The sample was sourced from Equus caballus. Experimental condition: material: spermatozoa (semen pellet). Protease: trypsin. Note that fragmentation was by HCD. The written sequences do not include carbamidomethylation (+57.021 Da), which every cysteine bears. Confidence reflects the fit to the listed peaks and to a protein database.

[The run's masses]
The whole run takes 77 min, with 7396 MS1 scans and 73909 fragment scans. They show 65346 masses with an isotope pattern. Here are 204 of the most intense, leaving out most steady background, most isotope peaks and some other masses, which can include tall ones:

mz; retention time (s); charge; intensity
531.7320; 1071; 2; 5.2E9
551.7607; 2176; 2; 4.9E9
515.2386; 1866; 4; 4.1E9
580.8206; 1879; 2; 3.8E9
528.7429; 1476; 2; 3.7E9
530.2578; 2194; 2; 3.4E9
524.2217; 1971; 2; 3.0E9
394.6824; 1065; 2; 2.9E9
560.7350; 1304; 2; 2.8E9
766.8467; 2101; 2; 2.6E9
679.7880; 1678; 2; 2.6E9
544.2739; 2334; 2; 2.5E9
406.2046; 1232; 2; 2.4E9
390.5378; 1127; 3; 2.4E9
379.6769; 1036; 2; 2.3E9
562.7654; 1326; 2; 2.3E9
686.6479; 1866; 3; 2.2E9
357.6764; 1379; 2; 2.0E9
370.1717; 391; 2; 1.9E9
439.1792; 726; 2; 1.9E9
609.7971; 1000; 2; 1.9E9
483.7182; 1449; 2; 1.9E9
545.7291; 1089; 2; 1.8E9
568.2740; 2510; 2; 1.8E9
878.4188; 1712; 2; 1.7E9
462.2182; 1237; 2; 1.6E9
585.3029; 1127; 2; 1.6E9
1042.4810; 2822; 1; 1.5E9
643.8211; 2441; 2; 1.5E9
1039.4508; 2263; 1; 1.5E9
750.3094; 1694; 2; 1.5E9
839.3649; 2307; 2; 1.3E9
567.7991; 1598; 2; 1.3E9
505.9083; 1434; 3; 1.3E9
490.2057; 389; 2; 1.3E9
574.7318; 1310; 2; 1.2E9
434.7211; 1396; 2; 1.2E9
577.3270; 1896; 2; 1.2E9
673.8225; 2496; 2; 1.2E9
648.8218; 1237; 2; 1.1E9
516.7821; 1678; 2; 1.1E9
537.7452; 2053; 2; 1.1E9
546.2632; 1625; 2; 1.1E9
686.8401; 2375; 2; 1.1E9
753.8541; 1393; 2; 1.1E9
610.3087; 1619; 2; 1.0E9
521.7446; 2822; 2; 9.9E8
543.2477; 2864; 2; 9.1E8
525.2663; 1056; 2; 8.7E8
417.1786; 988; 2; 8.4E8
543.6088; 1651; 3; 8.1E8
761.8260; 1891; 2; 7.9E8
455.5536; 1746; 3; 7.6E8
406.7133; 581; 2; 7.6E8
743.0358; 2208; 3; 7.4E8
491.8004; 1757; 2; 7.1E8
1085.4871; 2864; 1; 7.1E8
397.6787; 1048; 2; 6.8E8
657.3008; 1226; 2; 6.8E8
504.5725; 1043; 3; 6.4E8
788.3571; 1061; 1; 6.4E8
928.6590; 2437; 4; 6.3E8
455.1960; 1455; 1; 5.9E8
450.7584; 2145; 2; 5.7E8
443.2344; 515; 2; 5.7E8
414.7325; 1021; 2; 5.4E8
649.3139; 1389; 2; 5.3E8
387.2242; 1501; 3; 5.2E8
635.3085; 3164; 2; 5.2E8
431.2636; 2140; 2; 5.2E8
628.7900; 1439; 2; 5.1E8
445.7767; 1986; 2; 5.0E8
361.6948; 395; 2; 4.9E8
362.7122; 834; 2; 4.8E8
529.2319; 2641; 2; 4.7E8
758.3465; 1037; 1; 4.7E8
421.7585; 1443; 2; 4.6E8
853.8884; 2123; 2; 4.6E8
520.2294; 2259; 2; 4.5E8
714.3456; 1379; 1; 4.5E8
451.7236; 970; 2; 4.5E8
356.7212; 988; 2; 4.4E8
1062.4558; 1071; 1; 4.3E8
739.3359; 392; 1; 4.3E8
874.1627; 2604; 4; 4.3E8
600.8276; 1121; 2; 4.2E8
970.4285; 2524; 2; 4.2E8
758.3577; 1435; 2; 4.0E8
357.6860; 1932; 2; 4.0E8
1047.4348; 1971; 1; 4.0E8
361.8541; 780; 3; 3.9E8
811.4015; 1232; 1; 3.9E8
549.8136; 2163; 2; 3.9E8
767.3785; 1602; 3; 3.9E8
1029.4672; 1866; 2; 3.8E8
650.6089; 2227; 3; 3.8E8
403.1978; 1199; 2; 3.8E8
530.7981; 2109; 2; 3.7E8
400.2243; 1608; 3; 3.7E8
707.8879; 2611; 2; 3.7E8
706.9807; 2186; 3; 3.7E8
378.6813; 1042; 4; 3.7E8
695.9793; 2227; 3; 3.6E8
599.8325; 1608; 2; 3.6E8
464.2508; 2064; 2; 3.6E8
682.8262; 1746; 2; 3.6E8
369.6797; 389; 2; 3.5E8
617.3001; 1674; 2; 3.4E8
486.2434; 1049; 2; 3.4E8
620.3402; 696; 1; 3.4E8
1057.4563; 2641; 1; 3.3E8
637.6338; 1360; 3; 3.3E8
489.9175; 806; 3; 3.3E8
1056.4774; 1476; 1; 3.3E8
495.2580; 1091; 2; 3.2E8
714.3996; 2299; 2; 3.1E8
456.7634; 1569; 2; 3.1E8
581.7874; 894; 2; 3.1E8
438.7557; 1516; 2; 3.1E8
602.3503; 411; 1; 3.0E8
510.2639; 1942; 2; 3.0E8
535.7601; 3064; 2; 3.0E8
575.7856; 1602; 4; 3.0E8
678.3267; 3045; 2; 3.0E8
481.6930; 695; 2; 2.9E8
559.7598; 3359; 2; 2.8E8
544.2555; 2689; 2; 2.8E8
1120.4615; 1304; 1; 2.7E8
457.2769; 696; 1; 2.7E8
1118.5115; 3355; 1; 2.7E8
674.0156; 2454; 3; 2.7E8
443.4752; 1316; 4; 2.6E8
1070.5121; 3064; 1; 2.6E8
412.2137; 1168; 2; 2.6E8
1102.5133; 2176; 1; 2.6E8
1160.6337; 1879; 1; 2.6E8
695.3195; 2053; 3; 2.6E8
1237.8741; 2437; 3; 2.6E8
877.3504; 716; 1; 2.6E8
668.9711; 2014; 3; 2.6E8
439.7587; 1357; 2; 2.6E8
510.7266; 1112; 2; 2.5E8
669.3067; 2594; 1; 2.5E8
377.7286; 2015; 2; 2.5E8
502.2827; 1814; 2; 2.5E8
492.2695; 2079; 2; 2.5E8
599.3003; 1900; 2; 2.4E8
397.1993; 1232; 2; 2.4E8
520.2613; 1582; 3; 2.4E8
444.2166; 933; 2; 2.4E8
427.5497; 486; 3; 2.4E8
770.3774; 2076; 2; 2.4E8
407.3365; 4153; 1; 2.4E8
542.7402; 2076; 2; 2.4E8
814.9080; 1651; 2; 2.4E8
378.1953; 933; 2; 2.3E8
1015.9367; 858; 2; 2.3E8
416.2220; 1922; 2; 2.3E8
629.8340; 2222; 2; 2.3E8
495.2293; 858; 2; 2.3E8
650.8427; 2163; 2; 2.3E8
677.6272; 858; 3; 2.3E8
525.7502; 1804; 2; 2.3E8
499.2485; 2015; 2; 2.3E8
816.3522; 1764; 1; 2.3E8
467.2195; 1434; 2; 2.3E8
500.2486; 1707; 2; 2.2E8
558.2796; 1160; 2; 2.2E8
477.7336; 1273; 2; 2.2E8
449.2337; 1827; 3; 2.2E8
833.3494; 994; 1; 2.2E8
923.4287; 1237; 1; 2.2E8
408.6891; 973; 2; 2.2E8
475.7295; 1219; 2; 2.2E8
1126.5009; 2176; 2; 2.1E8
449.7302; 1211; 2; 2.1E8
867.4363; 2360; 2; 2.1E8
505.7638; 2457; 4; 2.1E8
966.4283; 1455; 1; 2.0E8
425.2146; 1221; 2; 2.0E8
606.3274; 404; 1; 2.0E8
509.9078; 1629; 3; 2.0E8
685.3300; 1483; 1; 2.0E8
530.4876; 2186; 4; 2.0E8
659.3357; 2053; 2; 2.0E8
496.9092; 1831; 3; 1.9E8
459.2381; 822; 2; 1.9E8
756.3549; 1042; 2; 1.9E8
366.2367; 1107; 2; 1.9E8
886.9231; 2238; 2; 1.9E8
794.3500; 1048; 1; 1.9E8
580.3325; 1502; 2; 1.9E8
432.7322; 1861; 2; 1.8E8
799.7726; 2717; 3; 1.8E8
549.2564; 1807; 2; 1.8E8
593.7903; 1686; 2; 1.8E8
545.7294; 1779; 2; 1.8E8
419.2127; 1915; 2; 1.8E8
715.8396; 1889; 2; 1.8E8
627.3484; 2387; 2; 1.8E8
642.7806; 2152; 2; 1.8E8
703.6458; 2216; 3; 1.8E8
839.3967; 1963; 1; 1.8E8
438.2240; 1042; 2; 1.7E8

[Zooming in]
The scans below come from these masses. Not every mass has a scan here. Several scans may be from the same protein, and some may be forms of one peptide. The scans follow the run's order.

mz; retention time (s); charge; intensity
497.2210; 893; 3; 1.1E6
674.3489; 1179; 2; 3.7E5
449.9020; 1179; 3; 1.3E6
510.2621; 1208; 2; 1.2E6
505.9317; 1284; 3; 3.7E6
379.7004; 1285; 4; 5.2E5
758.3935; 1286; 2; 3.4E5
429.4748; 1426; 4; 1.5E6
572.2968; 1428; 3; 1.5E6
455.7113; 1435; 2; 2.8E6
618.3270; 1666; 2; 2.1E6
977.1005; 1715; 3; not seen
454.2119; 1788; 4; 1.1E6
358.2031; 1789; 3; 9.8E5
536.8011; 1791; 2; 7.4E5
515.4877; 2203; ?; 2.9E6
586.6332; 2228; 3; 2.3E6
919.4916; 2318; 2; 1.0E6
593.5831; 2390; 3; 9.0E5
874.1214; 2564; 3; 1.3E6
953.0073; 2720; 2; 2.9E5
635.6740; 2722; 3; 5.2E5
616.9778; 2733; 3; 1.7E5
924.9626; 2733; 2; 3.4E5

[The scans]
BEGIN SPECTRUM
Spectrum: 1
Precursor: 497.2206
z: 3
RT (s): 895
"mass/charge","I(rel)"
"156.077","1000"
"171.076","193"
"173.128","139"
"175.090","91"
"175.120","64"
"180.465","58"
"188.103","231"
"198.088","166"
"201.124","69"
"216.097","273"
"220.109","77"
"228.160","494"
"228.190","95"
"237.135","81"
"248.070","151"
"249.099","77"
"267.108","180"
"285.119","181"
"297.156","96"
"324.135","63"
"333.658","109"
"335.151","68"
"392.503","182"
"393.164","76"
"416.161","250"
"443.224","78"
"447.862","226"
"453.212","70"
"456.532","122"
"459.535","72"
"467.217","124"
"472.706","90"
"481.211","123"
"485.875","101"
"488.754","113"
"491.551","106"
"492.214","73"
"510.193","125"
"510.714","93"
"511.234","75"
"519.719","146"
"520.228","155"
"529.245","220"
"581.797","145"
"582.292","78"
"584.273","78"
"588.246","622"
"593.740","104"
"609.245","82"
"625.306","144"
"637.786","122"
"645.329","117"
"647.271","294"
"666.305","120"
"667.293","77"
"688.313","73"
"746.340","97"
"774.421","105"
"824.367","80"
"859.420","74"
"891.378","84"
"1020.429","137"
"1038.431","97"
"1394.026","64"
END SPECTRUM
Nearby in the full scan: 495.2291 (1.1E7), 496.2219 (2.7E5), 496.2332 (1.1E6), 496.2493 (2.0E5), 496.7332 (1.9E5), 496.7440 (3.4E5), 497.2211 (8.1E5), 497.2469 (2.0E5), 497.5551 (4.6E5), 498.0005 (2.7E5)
Fragment matches: 156.077 (y(1)) | 173.128 (internal TV-CO) | 188.103 (a(2)) | 198.088 (b(2)-H2O) | 201.124 (internal TV) | 216.097 (b(2)) | 237.135 (internal VH) | 267.108 (y(2)-H2O) | 285.119 (y(2)) | 297.156 (b(3)-H2O) | 333.658 (y(5)++) | 392.503 (y(9)+++) | 416.161 (y(3)) | 453.212 (internal TVHD) | 472.706 (b(8)-NH3++) | 481.211 (b(8)++) | 491.551 (precursor-NH3+++) | 510.193 (internal HDQE) | 510.714 (y(8)-H2O++) | 511.234 (y(4)-H2O) | 519.719 (y(8)++) | 529.245 (y(4)) | 588.246 (y(9)++) | 637.786 (y(10)++) | 666.305 (y(5)) | 688.313 (y(11)++) | 824.367 (b(7)) | 1020.429 (y(8)-H2O) | 1038.431 (y(8))
Putative IDs:
#1 NTVHDQEHIMEH - confident, 99%
From: Multiple coagulation factor deficiency protein-like protein (K9K4A2)

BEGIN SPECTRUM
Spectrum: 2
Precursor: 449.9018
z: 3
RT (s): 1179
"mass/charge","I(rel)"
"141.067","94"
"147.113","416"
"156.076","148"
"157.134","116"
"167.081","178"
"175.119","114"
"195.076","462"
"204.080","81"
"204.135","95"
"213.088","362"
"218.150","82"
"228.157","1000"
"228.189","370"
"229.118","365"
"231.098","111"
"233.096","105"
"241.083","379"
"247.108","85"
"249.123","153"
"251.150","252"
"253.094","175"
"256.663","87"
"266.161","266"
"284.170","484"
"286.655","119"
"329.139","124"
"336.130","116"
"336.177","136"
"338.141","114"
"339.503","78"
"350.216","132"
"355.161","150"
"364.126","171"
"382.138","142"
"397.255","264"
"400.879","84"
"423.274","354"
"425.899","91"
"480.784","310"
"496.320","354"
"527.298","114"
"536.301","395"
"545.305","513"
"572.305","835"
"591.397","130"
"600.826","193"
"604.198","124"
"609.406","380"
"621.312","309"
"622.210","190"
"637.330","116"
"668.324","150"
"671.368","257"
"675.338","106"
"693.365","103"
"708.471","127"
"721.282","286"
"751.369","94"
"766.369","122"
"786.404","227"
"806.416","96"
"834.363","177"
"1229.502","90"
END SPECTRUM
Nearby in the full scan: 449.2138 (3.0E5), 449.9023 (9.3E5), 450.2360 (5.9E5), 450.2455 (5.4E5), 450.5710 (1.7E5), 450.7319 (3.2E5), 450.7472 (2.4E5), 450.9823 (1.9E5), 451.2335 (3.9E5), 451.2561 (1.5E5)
Fragment matches: 147.113 (y(1)) | 231.098 (a(2)) | 241.083 (b(2)-H2O) | 266.161 (y(2)-H2O) | 284.170 (y(2)) | 350.216 (internal HVL) | 364.126 (internal EDH-H2O) | 382.138 (internal EDH) | 397.255 (y(3)) | 423.274 (y(7)++) | 480.784 (y(8)++) | 496.320 (y(4)) | 536.301 (y(9)-H2O++) | 545.305 (y(9)++) | 600.826 (y(10)-H2O++) | 609.406 (y(5)) | 622.210 (b(5)-H2O) | 708.471 (y(6)) | 721.282 (b(6)-H2O) | 834.363 (b(7)-H2O)
Putative IDs:
#1 EEEDHVLVLHK - confident, 99%
From: Protein disulfide-isomerase (P4HB, F7B821)

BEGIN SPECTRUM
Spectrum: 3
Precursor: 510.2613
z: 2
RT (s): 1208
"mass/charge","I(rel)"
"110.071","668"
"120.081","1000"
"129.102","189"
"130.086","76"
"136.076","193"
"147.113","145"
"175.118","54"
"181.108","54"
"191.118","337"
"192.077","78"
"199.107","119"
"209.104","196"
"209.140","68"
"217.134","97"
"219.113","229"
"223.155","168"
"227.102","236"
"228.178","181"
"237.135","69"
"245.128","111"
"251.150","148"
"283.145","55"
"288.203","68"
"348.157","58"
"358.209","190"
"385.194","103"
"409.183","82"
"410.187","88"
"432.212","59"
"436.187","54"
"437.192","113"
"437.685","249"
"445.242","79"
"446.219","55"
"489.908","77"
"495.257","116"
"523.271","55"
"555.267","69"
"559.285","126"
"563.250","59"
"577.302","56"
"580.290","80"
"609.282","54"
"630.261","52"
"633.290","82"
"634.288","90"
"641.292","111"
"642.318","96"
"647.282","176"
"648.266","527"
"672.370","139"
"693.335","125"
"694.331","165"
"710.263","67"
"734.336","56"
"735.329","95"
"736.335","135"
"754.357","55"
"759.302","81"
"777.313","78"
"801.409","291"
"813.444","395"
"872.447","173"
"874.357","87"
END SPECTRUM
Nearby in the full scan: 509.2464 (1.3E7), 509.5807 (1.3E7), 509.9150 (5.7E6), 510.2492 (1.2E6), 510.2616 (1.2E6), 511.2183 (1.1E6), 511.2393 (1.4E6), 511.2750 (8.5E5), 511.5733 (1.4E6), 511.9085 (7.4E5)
Fragment matches: 120.081 (F immonium) | 129.102 (y(1)-H2O) | 130.086 (y(1)-NH3) | 147.113 (y(1)) | 191.118 (a(2)) | 219.113 (b(2)) | 348.157 (b(3)) | 358.209 (y(3)) | 445.242 (y(4)) | 559.285 (y(5)) | 672.370 (y(6)) | 801.409 (y(7)) | 872.447 (y(8))
Putative IDs:
#1 FAELNSPNK - confident, 99%
From: Cytosolic non-specific dipeptidase (CNDP2, F7B5P1)
Likely co-fragmented peptide: HVGDLGNVTADENGK (3+, m/z 509.25): 237.135 (b(2)) | 409.183 (b(4)) | 633.290 (y(6)) | 693.335 (b(7)) | 734.336 (y(7))

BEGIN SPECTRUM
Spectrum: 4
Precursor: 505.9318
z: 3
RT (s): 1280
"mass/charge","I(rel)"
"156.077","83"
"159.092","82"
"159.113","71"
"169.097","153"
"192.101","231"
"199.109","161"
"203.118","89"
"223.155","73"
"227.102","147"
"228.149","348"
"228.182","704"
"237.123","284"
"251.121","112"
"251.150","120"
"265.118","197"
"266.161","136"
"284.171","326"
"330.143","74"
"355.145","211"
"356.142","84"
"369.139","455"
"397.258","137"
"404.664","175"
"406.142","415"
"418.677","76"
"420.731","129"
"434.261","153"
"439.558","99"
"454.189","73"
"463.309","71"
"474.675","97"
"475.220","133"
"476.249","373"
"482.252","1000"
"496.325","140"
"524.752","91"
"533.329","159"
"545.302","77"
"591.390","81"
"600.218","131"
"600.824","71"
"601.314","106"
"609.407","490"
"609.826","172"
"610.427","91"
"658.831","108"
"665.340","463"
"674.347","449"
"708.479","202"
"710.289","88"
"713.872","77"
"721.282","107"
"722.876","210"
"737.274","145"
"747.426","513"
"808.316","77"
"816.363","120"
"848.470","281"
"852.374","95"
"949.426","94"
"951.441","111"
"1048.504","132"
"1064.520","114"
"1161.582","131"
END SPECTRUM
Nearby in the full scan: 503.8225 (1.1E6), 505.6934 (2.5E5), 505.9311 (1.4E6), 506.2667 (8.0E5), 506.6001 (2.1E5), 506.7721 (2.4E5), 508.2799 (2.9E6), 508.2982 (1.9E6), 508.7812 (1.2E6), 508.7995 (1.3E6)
Against scan 2, the neutral mass is about 168.09 Da heavier. The peaks in common include scan 2's y(2), y(3), y(4), y(5), y(6) and y(9)++.
Fragment matches: 169.097 (b(2)) | 266.161 (y(2)-H2O) | 284.171 (y(2)) | 397.258 (y(3)) | 404.664 (b(7)++) | 454.189 (b(8)++) | 482.252 (y(12)+++) | 496.325 (y(4)) | 545.302 (y(9)++) | 600.218 (internal PEEED) | 600.824 (y(10)-H2O++) | 601.314 (y(10)-NH3++) | 609.407 (y(5)) | 609.826 (y(10)++) | 665.340 (y(11)-H2O++) | 674.347 (y(11)++) | 708.479 (y(6)) | 713.872 (y(12)-H2O++) | 722.876 (y(12)++) | 737.274 (internal PEEEDH) | 808.316 (b(7))
Putative IDs:
#1 APEEEDHVLVLHK - confident, 99%
From: Protein disulfide-isomerase (P4HB, F7B821)

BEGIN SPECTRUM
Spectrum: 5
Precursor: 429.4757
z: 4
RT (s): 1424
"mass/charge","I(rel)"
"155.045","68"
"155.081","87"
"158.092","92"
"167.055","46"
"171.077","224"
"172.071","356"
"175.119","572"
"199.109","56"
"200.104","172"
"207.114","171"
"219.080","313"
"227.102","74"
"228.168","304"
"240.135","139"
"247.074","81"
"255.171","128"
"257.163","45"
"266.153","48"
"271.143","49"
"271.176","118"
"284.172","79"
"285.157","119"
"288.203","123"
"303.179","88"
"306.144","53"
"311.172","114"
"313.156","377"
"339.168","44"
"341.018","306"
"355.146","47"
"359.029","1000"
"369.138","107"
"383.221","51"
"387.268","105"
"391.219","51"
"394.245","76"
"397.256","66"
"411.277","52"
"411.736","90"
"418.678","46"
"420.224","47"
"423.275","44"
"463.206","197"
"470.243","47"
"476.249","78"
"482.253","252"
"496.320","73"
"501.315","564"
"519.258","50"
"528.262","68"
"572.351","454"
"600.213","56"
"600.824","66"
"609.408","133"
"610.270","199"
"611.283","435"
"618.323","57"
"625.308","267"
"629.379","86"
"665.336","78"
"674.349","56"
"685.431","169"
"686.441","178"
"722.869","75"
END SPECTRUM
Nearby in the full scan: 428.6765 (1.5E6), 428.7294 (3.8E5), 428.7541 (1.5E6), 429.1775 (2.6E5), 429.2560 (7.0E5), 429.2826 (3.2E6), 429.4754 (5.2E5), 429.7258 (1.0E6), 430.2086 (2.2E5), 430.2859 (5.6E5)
Compared with scan 4, this peptide measures about 199.10 Da heavier. Recurring here: that scan's y(2), y(3), y(4), y(5), y(11)++, y(12)++ and y(12)+++.
Fragment matches: 200.104 (b(3)) | 271.143 (b(4)) | 284.172 (y(2)) | 397.256 (y(3)) | 423.275 (y(7)++) | 482.253 (y(12)+++) | 496.320 (y(4)) | 600.824 (y(10)-H2O++) | 609.408 (y(5)) | 665.336 (y(11)-H2O++) | 674.349 (y(11)++) | 722.869 (y(12)++)
Putative IDs:
#1 GAAAPEEEDHVLVLHK - fairly confident, 85%
From: Protein disulfide-isomerase (P4HB, F7B821)

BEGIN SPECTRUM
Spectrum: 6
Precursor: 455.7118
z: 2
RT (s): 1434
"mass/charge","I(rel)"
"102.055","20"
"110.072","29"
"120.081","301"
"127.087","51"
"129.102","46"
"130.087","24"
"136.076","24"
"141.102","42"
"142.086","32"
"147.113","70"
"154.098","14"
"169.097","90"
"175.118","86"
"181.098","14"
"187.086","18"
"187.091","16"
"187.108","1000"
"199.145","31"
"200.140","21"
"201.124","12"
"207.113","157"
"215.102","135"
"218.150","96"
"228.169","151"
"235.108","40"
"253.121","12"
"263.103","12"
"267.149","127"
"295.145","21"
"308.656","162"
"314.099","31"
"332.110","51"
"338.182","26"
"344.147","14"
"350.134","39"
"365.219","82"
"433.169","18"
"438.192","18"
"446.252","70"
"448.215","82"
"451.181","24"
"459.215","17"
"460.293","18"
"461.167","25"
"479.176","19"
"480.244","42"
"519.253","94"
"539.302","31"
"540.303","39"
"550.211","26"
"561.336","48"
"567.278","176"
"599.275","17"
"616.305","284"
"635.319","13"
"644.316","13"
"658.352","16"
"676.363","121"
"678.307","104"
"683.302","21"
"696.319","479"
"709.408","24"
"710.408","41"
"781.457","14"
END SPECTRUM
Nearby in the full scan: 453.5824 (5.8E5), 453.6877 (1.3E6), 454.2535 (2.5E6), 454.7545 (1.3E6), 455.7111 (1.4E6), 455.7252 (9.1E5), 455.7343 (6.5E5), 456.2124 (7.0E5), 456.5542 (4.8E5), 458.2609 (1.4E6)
Fragment matches: 102.055 (E immonium) | 120.081 (F immonium) | 129.102 (y(1)-H2O) | 130.087 (y(1)-NH3) | 147.113 (y(1)) | 187.108 (a(2)) | 200.140 (y(2)-H2O) | 201.124 (y(2)-NH3) | 215.102 (b(2)) | 218.150 (y(2)) | 235.108 (internal DF-CO) | 263.103 (internal DF) | 314.099 (internal ESD-H2O) | 332.110 (internal ESD) | 344.147 (b(3)) | 350.134 (internal SDF) | 365.219 (y(3)) | 479.176 (internal ESDF) | 480.244 (y(4)) | 567.278 (y(5)) | 678.307 (y(6)-H2O) | 696.319 (y(6))
Putative IDs:
#1 DVESDFAK - confident, 99%
From: Protein disulfide-isomerase (P4HB, F7B821)

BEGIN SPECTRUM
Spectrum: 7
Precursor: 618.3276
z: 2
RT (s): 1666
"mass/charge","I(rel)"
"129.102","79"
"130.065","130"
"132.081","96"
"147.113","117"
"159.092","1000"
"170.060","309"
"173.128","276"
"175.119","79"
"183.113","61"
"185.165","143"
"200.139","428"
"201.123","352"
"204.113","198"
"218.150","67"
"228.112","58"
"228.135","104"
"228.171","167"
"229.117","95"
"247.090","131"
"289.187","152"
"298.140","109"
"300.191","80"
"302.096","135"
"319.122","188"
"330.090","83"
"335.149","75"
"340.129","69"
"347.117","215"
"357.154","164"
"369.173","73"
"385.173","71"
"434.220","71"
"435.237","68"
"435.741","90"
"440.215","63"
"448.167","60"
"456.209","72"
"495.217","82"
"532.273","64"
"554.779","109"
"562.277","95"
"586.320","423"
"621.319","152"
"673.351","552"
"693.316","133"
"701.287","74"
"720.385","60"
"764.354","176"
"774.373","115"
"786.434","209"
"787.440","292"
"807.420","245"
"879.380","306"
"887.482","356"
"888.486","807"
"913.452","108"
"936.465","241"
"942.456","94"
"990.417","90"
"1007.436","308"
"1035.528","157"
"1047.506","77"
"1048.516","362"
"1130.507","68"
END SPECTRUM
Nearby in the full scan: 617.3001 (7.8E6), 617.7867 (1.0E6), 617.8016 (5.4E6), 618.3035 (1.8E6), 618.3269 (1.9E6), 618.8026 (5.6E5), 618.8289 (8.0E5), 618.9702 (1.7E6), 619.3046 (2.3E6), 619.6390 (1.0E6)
Fragment matches: 129.102 (y(1)-H2O) | 147.113 (y(1)) | 173.128 (a(2)) | 183.113 (b(2)-H2O) | 201.123 (b(2)) | 300.191 (b(3)) | 621.319 (y(6)) | 720.385 (y(7)) | 807.420 (y(8)) | 936.465 (y(9)) | 1035.528 (y(10))
Putative IDs:
#1 SLVESVSSSVNK - confident, 99%
From: inorganic diphosphatase (PPA2, A0A3Q2H9W5)
Likely co-fragmented peptide: WCTISPAEAAK (2+, m/z 617.30): 218.150 (y(2)) | 289.187 (y(3)) | 347.117 (b(2)) | 448.167 (b(3)) | 586.320 (y(6)) | 673.351 (y(7)) | 786.434 (y(8)) | 887.482 (y(9)) | 1047.506 (y(10))

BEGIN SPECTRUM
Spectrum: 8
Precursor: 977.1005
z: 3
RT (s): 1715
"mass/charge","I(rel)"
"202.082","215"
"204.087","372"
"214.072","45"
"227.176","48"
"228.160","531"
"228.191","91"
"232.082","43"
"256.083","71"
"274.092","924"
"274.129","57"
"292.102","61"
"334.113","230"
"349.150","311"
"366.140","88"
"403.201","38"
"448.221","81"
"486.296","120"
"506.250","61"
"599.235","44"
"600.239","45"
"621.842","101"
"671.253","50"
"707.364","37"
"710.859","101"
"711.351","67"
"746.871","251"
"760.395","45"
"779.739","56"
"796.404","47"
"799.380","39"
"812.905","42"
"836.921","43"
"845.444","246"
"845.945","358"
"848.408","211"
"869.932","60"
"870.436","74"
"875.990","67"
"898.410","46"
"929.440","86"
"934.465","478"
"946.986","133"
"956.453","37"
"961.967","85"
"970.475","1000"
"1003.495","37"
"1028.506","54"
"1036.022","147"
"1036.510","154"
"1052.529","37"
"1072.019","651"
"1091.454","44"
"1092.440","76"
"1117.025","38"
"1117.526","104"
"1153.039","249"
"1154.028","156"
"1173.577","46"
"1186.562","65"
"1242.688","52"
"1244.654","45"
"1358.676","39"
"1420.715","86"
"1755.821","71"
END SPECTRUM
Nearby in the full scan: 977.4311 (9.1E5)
Fragment matches: no ion series assigned
Putative IDs: no confident match

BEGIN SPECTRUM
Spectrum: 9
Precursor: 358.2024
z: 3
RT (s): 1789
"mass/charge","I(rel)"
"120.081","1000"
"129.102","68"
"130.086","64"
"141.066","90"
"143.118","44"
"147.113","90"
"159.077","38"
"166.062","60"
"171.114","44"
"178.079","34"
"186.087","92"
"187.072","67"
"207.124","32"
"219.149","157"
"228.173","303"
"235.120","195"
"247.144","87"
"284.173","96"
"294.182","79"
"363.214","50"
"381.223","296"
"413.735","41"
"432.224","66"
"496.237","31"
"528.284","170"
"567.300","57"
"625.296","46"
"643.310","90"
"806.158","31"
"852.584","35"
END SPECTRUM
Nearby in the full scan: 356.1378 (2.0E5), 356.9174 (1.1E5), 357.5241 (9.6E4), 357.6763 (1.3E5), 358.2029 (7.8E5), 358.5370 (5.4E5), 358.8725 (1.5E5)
Fragment matches: 120.081 (F immonium) | 129.102 (y(1)-H2O) | 130.086 (y(1)-NH3) | 143.118 (internal VA-CO) | 147.113 (y(1)) | 171.114 (internal VA) | 186.087 (internal AN) | 207.124 (internal PH-CO) | 219.149 (a(2)) | 235.120 (internal PH) | 247.144 (b(2)) | 284.173 (y(2)) | 363.214 (y(3)-H2O) | 381.223 (y(3)) | 413.735 (y(7)++) | 432.224 (b(4)) | 528.284 (y(4))
Putative IDs:
#1 FVANIFPHK - confident, 99%
From: inorganic diphosphatase (PPA2, A0A3Q2H9W5)

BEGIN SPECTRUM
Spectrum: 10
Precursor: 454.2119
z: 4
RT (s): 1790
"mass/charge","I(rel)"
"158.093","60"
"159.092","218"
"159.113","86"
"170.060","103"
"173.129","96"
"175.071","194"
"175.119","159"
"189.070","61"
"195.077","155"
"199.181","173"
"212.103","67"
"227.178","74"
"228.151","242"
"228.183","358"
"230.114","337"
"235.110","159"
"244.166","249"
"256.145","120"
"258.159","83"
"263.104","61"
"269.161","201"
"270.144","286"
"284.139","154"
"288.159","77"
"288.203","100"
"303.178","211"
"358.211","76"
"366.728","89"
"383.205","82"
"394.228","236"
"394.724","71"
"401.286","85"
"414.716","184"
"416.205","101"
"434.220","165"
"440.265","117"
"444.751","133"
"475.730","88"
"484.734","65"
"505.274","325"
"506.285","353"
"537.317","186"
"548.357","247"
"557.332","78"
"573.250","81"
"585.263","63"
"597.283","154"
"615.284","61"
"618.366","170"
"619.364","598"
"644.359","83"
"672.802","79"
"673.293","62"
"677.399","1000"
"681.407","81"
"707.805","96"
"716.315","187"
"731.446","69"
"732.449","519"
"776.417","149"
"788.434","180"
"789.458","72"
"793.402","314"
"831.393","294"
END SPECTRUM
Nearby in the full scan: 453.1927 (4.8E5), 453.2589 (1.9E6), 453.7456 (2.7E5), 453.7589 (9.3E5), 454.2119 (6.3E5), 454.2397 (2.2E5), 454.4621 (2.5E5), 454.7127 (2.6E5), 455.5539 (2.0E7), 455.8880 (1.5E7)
Fragment matches: 158.093 (y(1)-NH3) | 159.092 (W immonium) | 175.119 (y(1)) | 256.145 (a(2)) | 284.139 (b(2)) | 303.178 (y(3)) | 383.205 (b(3)) | 416.205 (y(7)++) | 434.220 (y(4)) | 484.734 (y(8)++) | 585.263 (b(5)) | 597.283 (y(5)) | 615.284 (y(10)++) | 672.802 (y(11)++) | 707.805 (y(12)-NH3++) | 716.315 (y(12)++) | 831.393 (y(7))
Putative IDs:
#1 PWVSDFNHPHYMAGR - confident, 99%
From: Cytosolic non-specific dipeptidase (CNDP2, F7B5P1)

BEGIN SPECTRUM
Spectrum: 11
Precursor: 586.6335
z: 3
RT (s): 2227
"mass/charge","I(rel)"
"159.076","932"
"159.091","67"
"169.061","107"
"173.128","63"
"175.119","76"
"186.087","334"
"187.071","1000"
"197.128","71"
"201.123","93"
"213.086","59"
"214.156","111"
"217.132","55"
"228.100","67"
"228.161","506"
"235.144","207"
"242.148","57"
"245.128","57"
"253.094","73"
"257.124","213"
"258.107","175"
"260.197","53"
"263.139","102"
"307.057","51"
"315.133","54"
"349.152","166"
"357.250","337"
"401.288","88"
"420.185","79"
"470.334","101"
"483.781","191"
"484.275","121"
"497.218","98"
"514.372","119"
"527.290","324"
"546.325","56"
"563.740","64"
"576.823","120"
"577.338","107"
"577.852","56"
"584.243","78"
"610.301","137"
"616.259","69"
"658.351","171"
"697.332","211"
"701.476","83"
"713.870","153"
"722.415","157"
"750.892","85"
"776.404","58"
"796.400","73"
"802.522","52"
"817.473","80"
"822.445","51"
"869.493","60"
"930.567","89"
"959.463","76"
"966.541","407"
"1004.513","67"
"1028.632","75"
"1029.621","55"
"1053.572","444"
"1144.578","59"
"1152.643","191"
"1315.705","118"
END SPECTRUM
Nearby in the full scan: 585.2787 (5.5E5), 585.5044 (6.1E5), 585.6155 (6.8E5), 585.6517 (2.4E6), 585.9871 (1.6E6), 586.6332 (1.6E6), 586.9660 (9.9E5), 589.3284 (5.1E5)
Fragment matches: 159.076 (a(2)) | 169.061 (b(2)-H2O) | 186.087 (internal GQ) | 187.071 (b(2)) | 217.132 (internal PF-CO) | 235.144 (internal YV-CO) | 245.128 (internal PF) | 253.094 (internal HD) | 257.124 (internal AGQ) | 258.107 (b(3)) | 260.197 (y(2)) | 263.139 (internal YV) | 315.133 (b(4)) | 349.152 (internal GQY) | 357.250 (y(3)) | 420.185 (internal AGQY) | 470.334 (y(4)) | 497.218 (internal PFHD) | 527.290 (y(9)++) | 576.823 (y(10)++) | 610.301 (internal PFHDI) | 658.351 (y(11)++) | 713.870 (y(12)-NH3++) | 722.415 (y(6)) | 750.892 (y(13)++) | 869.493 (y(7)) | 966.541 (y(8)) | 1053.572 (y(9)) | 1152.643 (y(10)) | 1315.705 (y(11))
Putative IDs:
#1 DAAGQYVSPFHDIPLK - confident, 99%
From: inorganic diphosphatase (PPA2, A0A3Q2H9W5)

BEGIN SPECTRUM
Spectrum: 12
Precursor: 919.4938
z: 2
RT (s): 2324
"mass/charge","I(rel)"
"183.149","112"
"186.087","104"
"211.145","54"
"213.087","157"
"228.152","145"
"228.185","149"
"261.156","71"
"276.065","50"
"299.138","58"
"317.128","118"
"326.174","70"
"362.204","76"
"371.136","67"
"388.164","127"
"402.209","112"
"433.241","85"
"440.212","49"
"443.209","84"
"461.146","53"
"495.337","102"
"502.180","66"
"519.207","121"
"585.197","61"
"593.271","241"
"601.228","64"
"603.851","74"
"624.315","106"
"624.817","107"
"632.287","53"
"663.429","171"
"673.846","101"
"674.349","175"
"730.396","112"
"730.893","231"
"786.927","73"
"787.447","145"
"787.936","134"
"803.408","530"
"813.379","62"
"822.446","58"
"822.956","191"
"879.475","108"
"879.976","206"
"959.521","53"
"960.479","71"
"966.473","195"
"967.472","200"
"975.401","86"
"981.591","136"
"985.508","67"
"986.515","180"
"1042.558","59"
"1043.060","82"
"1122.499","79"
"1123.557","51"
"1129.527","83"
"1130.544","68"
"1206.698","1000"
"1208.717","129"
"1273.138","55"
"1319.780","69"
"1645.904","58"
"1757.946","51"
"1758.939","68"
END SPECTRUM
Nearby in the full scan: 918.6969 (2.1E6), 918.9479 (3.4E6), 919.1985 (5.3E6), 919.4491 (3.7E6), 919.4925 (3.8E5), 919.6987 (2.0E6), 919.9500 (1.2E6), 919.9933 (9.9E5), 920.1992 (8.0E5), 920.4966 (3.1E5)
Fragment matches: 186.087 (b(2)) | 317.128 (b(3)) | 371.136 (b(4)-NH3) | 388.164 (b(4)) | 502.180 (b(5)-NH3) | 519.207 (b(5)) | 603.851 (y(12)++) | 632.287 (b(6)) | 981.591 (y(9)) | 1206.698 (y(12)) | 1319.780 (y(13))
Putative IDs:
#1 ANMAMIPGAPIQGQLVAR - fairly confident, 90%
From: Syndecan binding protein (SDCBP, A0A9L0T830)

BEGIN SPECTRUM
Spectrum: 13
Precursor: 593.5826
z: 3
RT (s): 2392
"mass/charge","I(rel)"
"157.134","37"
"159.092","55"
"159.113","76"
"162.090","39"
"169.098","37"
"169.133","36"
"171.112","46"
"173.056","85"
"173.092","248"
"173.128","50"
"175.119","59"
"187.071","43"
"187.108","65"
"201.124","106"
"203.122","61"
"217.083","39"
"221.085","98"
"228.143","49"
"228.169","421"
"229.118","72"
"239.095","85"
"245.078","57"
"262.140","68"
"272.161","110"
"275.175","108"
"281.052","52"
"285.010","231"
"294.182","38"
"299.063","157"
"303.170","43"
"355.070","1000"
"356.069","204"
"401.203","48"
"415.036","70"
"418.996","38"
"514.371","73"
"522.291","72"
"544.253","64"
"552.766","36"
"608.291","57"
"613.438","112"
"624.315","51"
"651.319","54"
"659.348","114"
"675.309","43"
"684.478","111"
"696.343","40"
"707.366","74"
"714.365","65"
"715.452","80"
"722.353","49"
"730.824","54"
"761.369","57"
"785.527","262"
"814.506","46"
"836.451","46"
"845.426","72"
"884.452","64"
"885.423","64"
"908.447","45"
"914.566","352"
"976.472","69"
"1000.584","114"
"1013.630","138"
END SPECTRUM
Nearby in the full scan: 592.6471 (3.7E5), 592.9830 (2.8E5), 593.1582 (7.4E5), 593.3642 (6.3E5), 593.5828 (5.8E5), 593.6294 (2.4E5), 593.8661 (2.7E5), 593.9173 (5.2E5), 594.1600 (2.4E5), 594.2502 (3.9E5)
Fragment matches: 159.092 (W immonium) | 173.056 (b(2)) | 262.140 (y(2)) | 522.291 (y(4)) | 544.253 (y(8)-NH3++) | 552.766 (y(8)++) | 608.291 (y(9)-H2O++) | 659.348 (y(5)) | 845.426 (y(6)) | 976.472 (y(7))
Putative IDs:
#1 DGEEDEQMWHFLDK - fairly confident, 90%
From: inorganic diphosphatase (PPA2, A0A3Q2H9W5)
Likely co-fragmented peptide: TAVETAVLLLR (2+, m/z 593.36): 173.092 (b(2)) | 175.119 (y(1)) | 272.161 (b(3)) | 401.203 (b(4)) | 514.371 (y(4)) | 613.438 (y(5)) | 684.478 (y(6)) | 785.527 (y(7)) | 914.566 (y(8)) | 1013.630 (y(9))

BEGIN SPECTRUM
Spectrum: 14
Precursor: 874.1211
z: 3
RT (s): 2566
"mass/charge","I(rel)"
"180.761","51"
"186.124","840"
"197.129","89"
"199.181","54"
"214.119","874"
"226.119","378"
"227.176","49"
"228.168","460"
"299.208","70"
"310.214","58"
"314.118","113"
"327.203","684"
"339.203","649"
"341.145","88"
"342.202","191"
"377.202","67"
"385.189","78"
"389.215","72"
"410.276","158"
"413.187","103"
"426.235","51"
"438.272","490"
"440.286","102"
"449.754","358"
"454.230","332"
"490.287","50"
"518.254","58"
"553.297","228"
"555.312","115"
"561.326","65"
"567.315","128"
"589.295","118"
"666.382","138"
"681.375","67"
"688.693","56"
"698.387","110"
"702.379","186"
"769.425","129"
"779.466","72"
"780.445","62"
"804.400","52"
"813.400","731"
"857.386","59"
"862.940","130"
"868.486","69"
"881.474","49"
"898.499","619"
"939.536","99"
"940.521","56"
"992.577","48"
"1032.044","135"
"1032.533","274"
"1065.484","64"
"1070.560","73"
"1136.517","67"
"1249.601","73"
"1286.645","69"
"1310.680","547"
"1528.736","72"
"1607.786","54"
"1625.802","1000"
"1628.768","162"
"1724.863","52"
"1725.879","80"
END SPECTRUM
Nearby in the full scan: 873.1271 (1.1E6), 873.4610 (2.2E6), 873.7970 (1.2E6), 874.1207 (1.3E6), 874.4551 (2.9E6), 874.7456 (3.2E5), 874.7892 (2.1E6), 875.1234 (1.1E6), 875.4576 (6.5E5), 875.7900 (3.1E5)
Fragment matches: no ion series assigned
Putative IDs: unknown

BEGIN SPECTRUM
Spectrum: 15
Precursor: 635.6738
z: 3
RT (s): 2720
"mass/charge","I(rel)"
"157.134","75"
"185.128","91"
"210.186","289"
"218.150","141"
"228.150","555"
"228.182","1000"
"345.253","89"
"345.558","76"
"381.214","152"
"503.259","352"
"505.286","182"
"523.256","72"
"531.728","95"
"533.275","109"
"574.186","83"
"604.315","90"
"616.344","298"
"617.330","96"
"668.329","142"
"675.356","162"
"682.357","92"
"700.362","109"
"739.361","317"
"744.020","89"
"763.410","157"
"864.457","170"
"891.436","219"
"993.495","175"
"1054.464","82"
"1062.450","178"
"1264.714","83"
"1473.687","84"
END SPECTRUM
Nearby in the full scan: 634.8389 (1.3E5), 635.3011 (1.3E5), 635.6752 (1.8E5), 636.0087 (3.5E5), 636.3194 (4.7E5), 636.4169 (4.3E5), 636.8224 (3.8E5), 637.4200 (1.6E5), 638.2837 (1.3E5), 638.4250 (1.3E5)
Fragment matches: 157.134 (a(2)) | 185.128 (b(2)) | 503.259 (y(5)) | 616.344 (y(6)) | 682.357 (b(7)-H2O) | 700.362 (b(7)) | 763.410 (y(7)) | 864.457 (y(8)) | 993.495 (y(9))
Putative IDs:
#1 LATTGQQVLETFIGEAAR - fairly confident, 90%
From: Actin like 9 (A0A3Q2HAZ2)

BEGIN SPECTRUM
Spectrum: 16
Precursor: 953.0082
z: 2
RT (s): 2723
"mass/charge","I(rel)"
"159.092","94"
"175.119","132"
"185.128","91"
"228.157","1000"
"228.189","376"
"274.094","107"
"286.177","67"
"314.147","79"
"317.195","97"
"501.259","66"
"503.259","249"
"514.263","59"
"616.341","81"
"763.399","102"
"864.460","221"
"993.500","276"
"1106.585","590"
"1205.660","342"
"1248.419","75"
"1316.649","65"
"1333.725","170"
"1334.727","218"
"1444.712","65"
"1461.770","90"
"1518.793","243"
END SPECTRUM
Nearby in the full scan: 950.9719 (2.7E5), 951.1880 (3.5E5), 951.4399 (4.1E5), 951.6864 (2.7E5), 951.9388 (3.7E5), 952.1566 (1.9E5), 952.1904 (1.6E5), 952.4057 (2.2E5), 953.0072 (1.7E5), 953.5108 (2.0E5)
Same neutral mass as scan 15, at another charge and at about the same time. Shared peaks include scan 15's b(2), y(5), y(6), y(7), y(8) and y(9).
Fragment matches: 175.119 (y(1)) | 185.128 (b(2)) | 286.177 (b(3)) | 314.147 (internal GQQ) | 317.195 (y(3)) | 503.259 (y(5)) | 616.341 (y(6)) | 763.399 (y(7)) | 864.460 (y(8)) | 993.500 (y(9)) | 1106.585 (y(10)) | 1205.660 (y(11)) | 1333.725 (y(12)) | 1334.727 (y(12) iso1) | 1461.770 (y(13)) | 1518.793 (y(14))
Putative IDs:
#1 LATTGQQVLETFIGEAAR - confident, 99%
From: Actin like 9 (A0A3Q2HAZ2)

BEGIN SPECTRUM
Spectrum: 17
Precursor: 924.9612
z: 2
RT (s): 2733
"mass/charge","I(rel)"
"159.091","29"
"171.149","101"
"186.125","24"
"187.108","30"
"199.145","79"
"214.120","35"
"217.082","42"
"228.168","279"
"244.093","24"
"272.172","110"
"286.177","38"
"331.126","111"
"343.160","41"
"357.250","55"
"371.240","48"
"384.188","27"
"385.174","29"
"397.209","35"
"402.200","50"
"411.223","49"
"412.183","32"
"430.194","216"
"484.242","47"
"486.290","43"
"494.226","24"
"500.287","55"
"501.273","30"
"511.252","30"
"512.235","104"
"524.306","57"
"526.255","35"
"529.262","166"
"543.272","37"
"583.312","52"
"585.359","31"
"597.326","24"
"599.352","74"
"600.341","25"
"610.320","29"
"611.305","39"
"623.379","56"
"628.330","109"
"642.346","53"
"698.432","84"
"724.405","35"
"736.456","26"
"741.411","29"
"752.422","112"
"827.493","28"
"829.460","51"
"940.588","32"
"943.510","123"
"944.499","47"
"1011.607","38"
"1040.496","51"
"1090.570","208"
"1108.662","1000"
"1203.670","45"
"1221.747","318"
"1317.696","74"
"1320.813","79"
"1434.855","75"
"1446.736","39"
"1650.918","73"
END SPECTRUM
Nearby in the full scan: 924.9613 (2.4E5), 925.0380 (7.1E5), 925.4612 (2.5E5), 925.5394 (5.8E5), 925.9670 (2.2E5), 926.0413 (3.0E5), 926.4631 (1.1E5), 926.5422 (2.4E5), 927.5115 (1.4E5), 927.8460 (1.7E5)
Fragment matches: 187.108 (a(2)) | 272.172 (y(2)) | 371.240 (y(3)) | 385.174 (b(4)-H2O) | 500.287 (y(4)) | 599.352 (y(5)) | 698.432 (y(6)) | 829.460 (y(7)) | 943.510 (y(8)) | 1090.570 (y(9)) | 1203.670 (y(10)) | 1317.696 (y(11)) | 1446.736 (y(12))
Putative IDs:
#1 VDSTENLFNMVVEVPR - confident, 99%
From: inorganic diphosphatase (PPA2, A0A3Q2H9W5)
Likely co-fragmented peptide: VVSENVIPALELVEPIK (2+, m/z 925.04): 199.145 (b(2)) | 286.177 (b(3)) | 357.250 (y(3)) | 486.290 (y(4)) | 529.262 (b(5)) | 585.359 (y(5)) | 628.330 (b(6)) | 741.411 (b(7)) | 827.493 (y(7)) | 1011.607 (y(9)) | 1108.662 (y(10)) | 1221.747 (y(11)) | 1320.813 (y(12)) | 1434.855 (y(13))

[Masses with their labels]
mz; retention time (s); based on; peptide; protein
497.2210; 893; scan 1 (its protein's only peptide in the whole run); NTVHDQEHIMEH; Multiple coagulation factor deficiency protein-like protein (K9K4A2) (rests on one peptide)
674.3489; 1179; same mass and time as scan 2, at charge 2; EEEDHVLVLHK; P4HB
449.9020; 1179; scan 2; EEEDHVLVLHK; P4HB
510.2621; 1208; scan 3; FAELNSPNK; CNDP2
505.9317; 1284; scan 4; APEEEDHVLVLHK; P4HB
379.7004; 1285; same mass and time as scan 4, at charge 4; APEEEDHVLVLHK; P4HB
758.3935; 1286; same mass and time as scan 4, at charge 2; APEEEDHVLVLHK; P4HB
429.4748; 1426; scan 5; GAAAPEEEDHVLVLHK; P4HB
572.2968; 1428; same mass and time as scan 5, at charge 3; GAAAPEEEDHVLVLHK; P4HB
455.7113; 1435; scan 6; DVESDFAK; P4HB
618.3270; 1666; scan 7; SLVESVSSSVNK; PPA2
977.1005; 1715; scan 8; no label; -
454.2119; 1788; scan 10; PWVSDFNHPHYMAGR; CNDP2
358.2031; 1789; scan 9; FVANIFPHK; PPA2
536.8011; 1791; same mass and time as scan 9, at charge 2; FVANIFPHK; PPA2
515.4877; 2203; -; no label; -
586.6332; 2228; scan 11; DAAGQYVSPFHDIPLK; PPA2
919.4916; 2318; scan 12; ANMAMIPGAPIQGQLVAR; SDCBP
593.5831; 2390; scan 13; DGEEDEQMWHFLDK; PPA2
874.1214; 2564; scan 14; no label; -
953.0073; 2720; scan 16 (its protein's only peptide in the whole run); LATTGQQVLETFIGEAAR; Actin like 9 (A0A3Q2HAZ2) (rests on one peptide)
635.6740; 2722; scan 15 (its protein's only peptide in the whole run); LATTGQQVLETFIGEAAR; Actin like 9 (A0A3Q2HAZ2) (rests on one peptide)
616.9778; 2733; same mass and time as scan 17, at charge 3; VDSTENLFNMVVEVPR; PPA2
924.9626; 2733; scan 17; VDSTENLFNMVVEVPR; PPA2

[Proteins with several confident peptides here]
- Scans 2, 4, 5 and 6: 4 peptides of Protein disulfide-isomerase (P4HB, F7B821). These scans cover residues 18-33 and 165-172 of its 510 residues.
- Scans 3 and 10: 2 peptides of Cytosolic non-specific dipeptidase (CNDP2, F7B5P1). These scans cover residues 365-373 and 384-398 of its 475 residues.
- Scans 7, 9, 11, 13 and 17: 5 peptides of inorganic diphosphatase (PPA2, A0A3Q2H9W5). These scans cover residues 51-82, 110-118 and 291-316 of its 316 residues.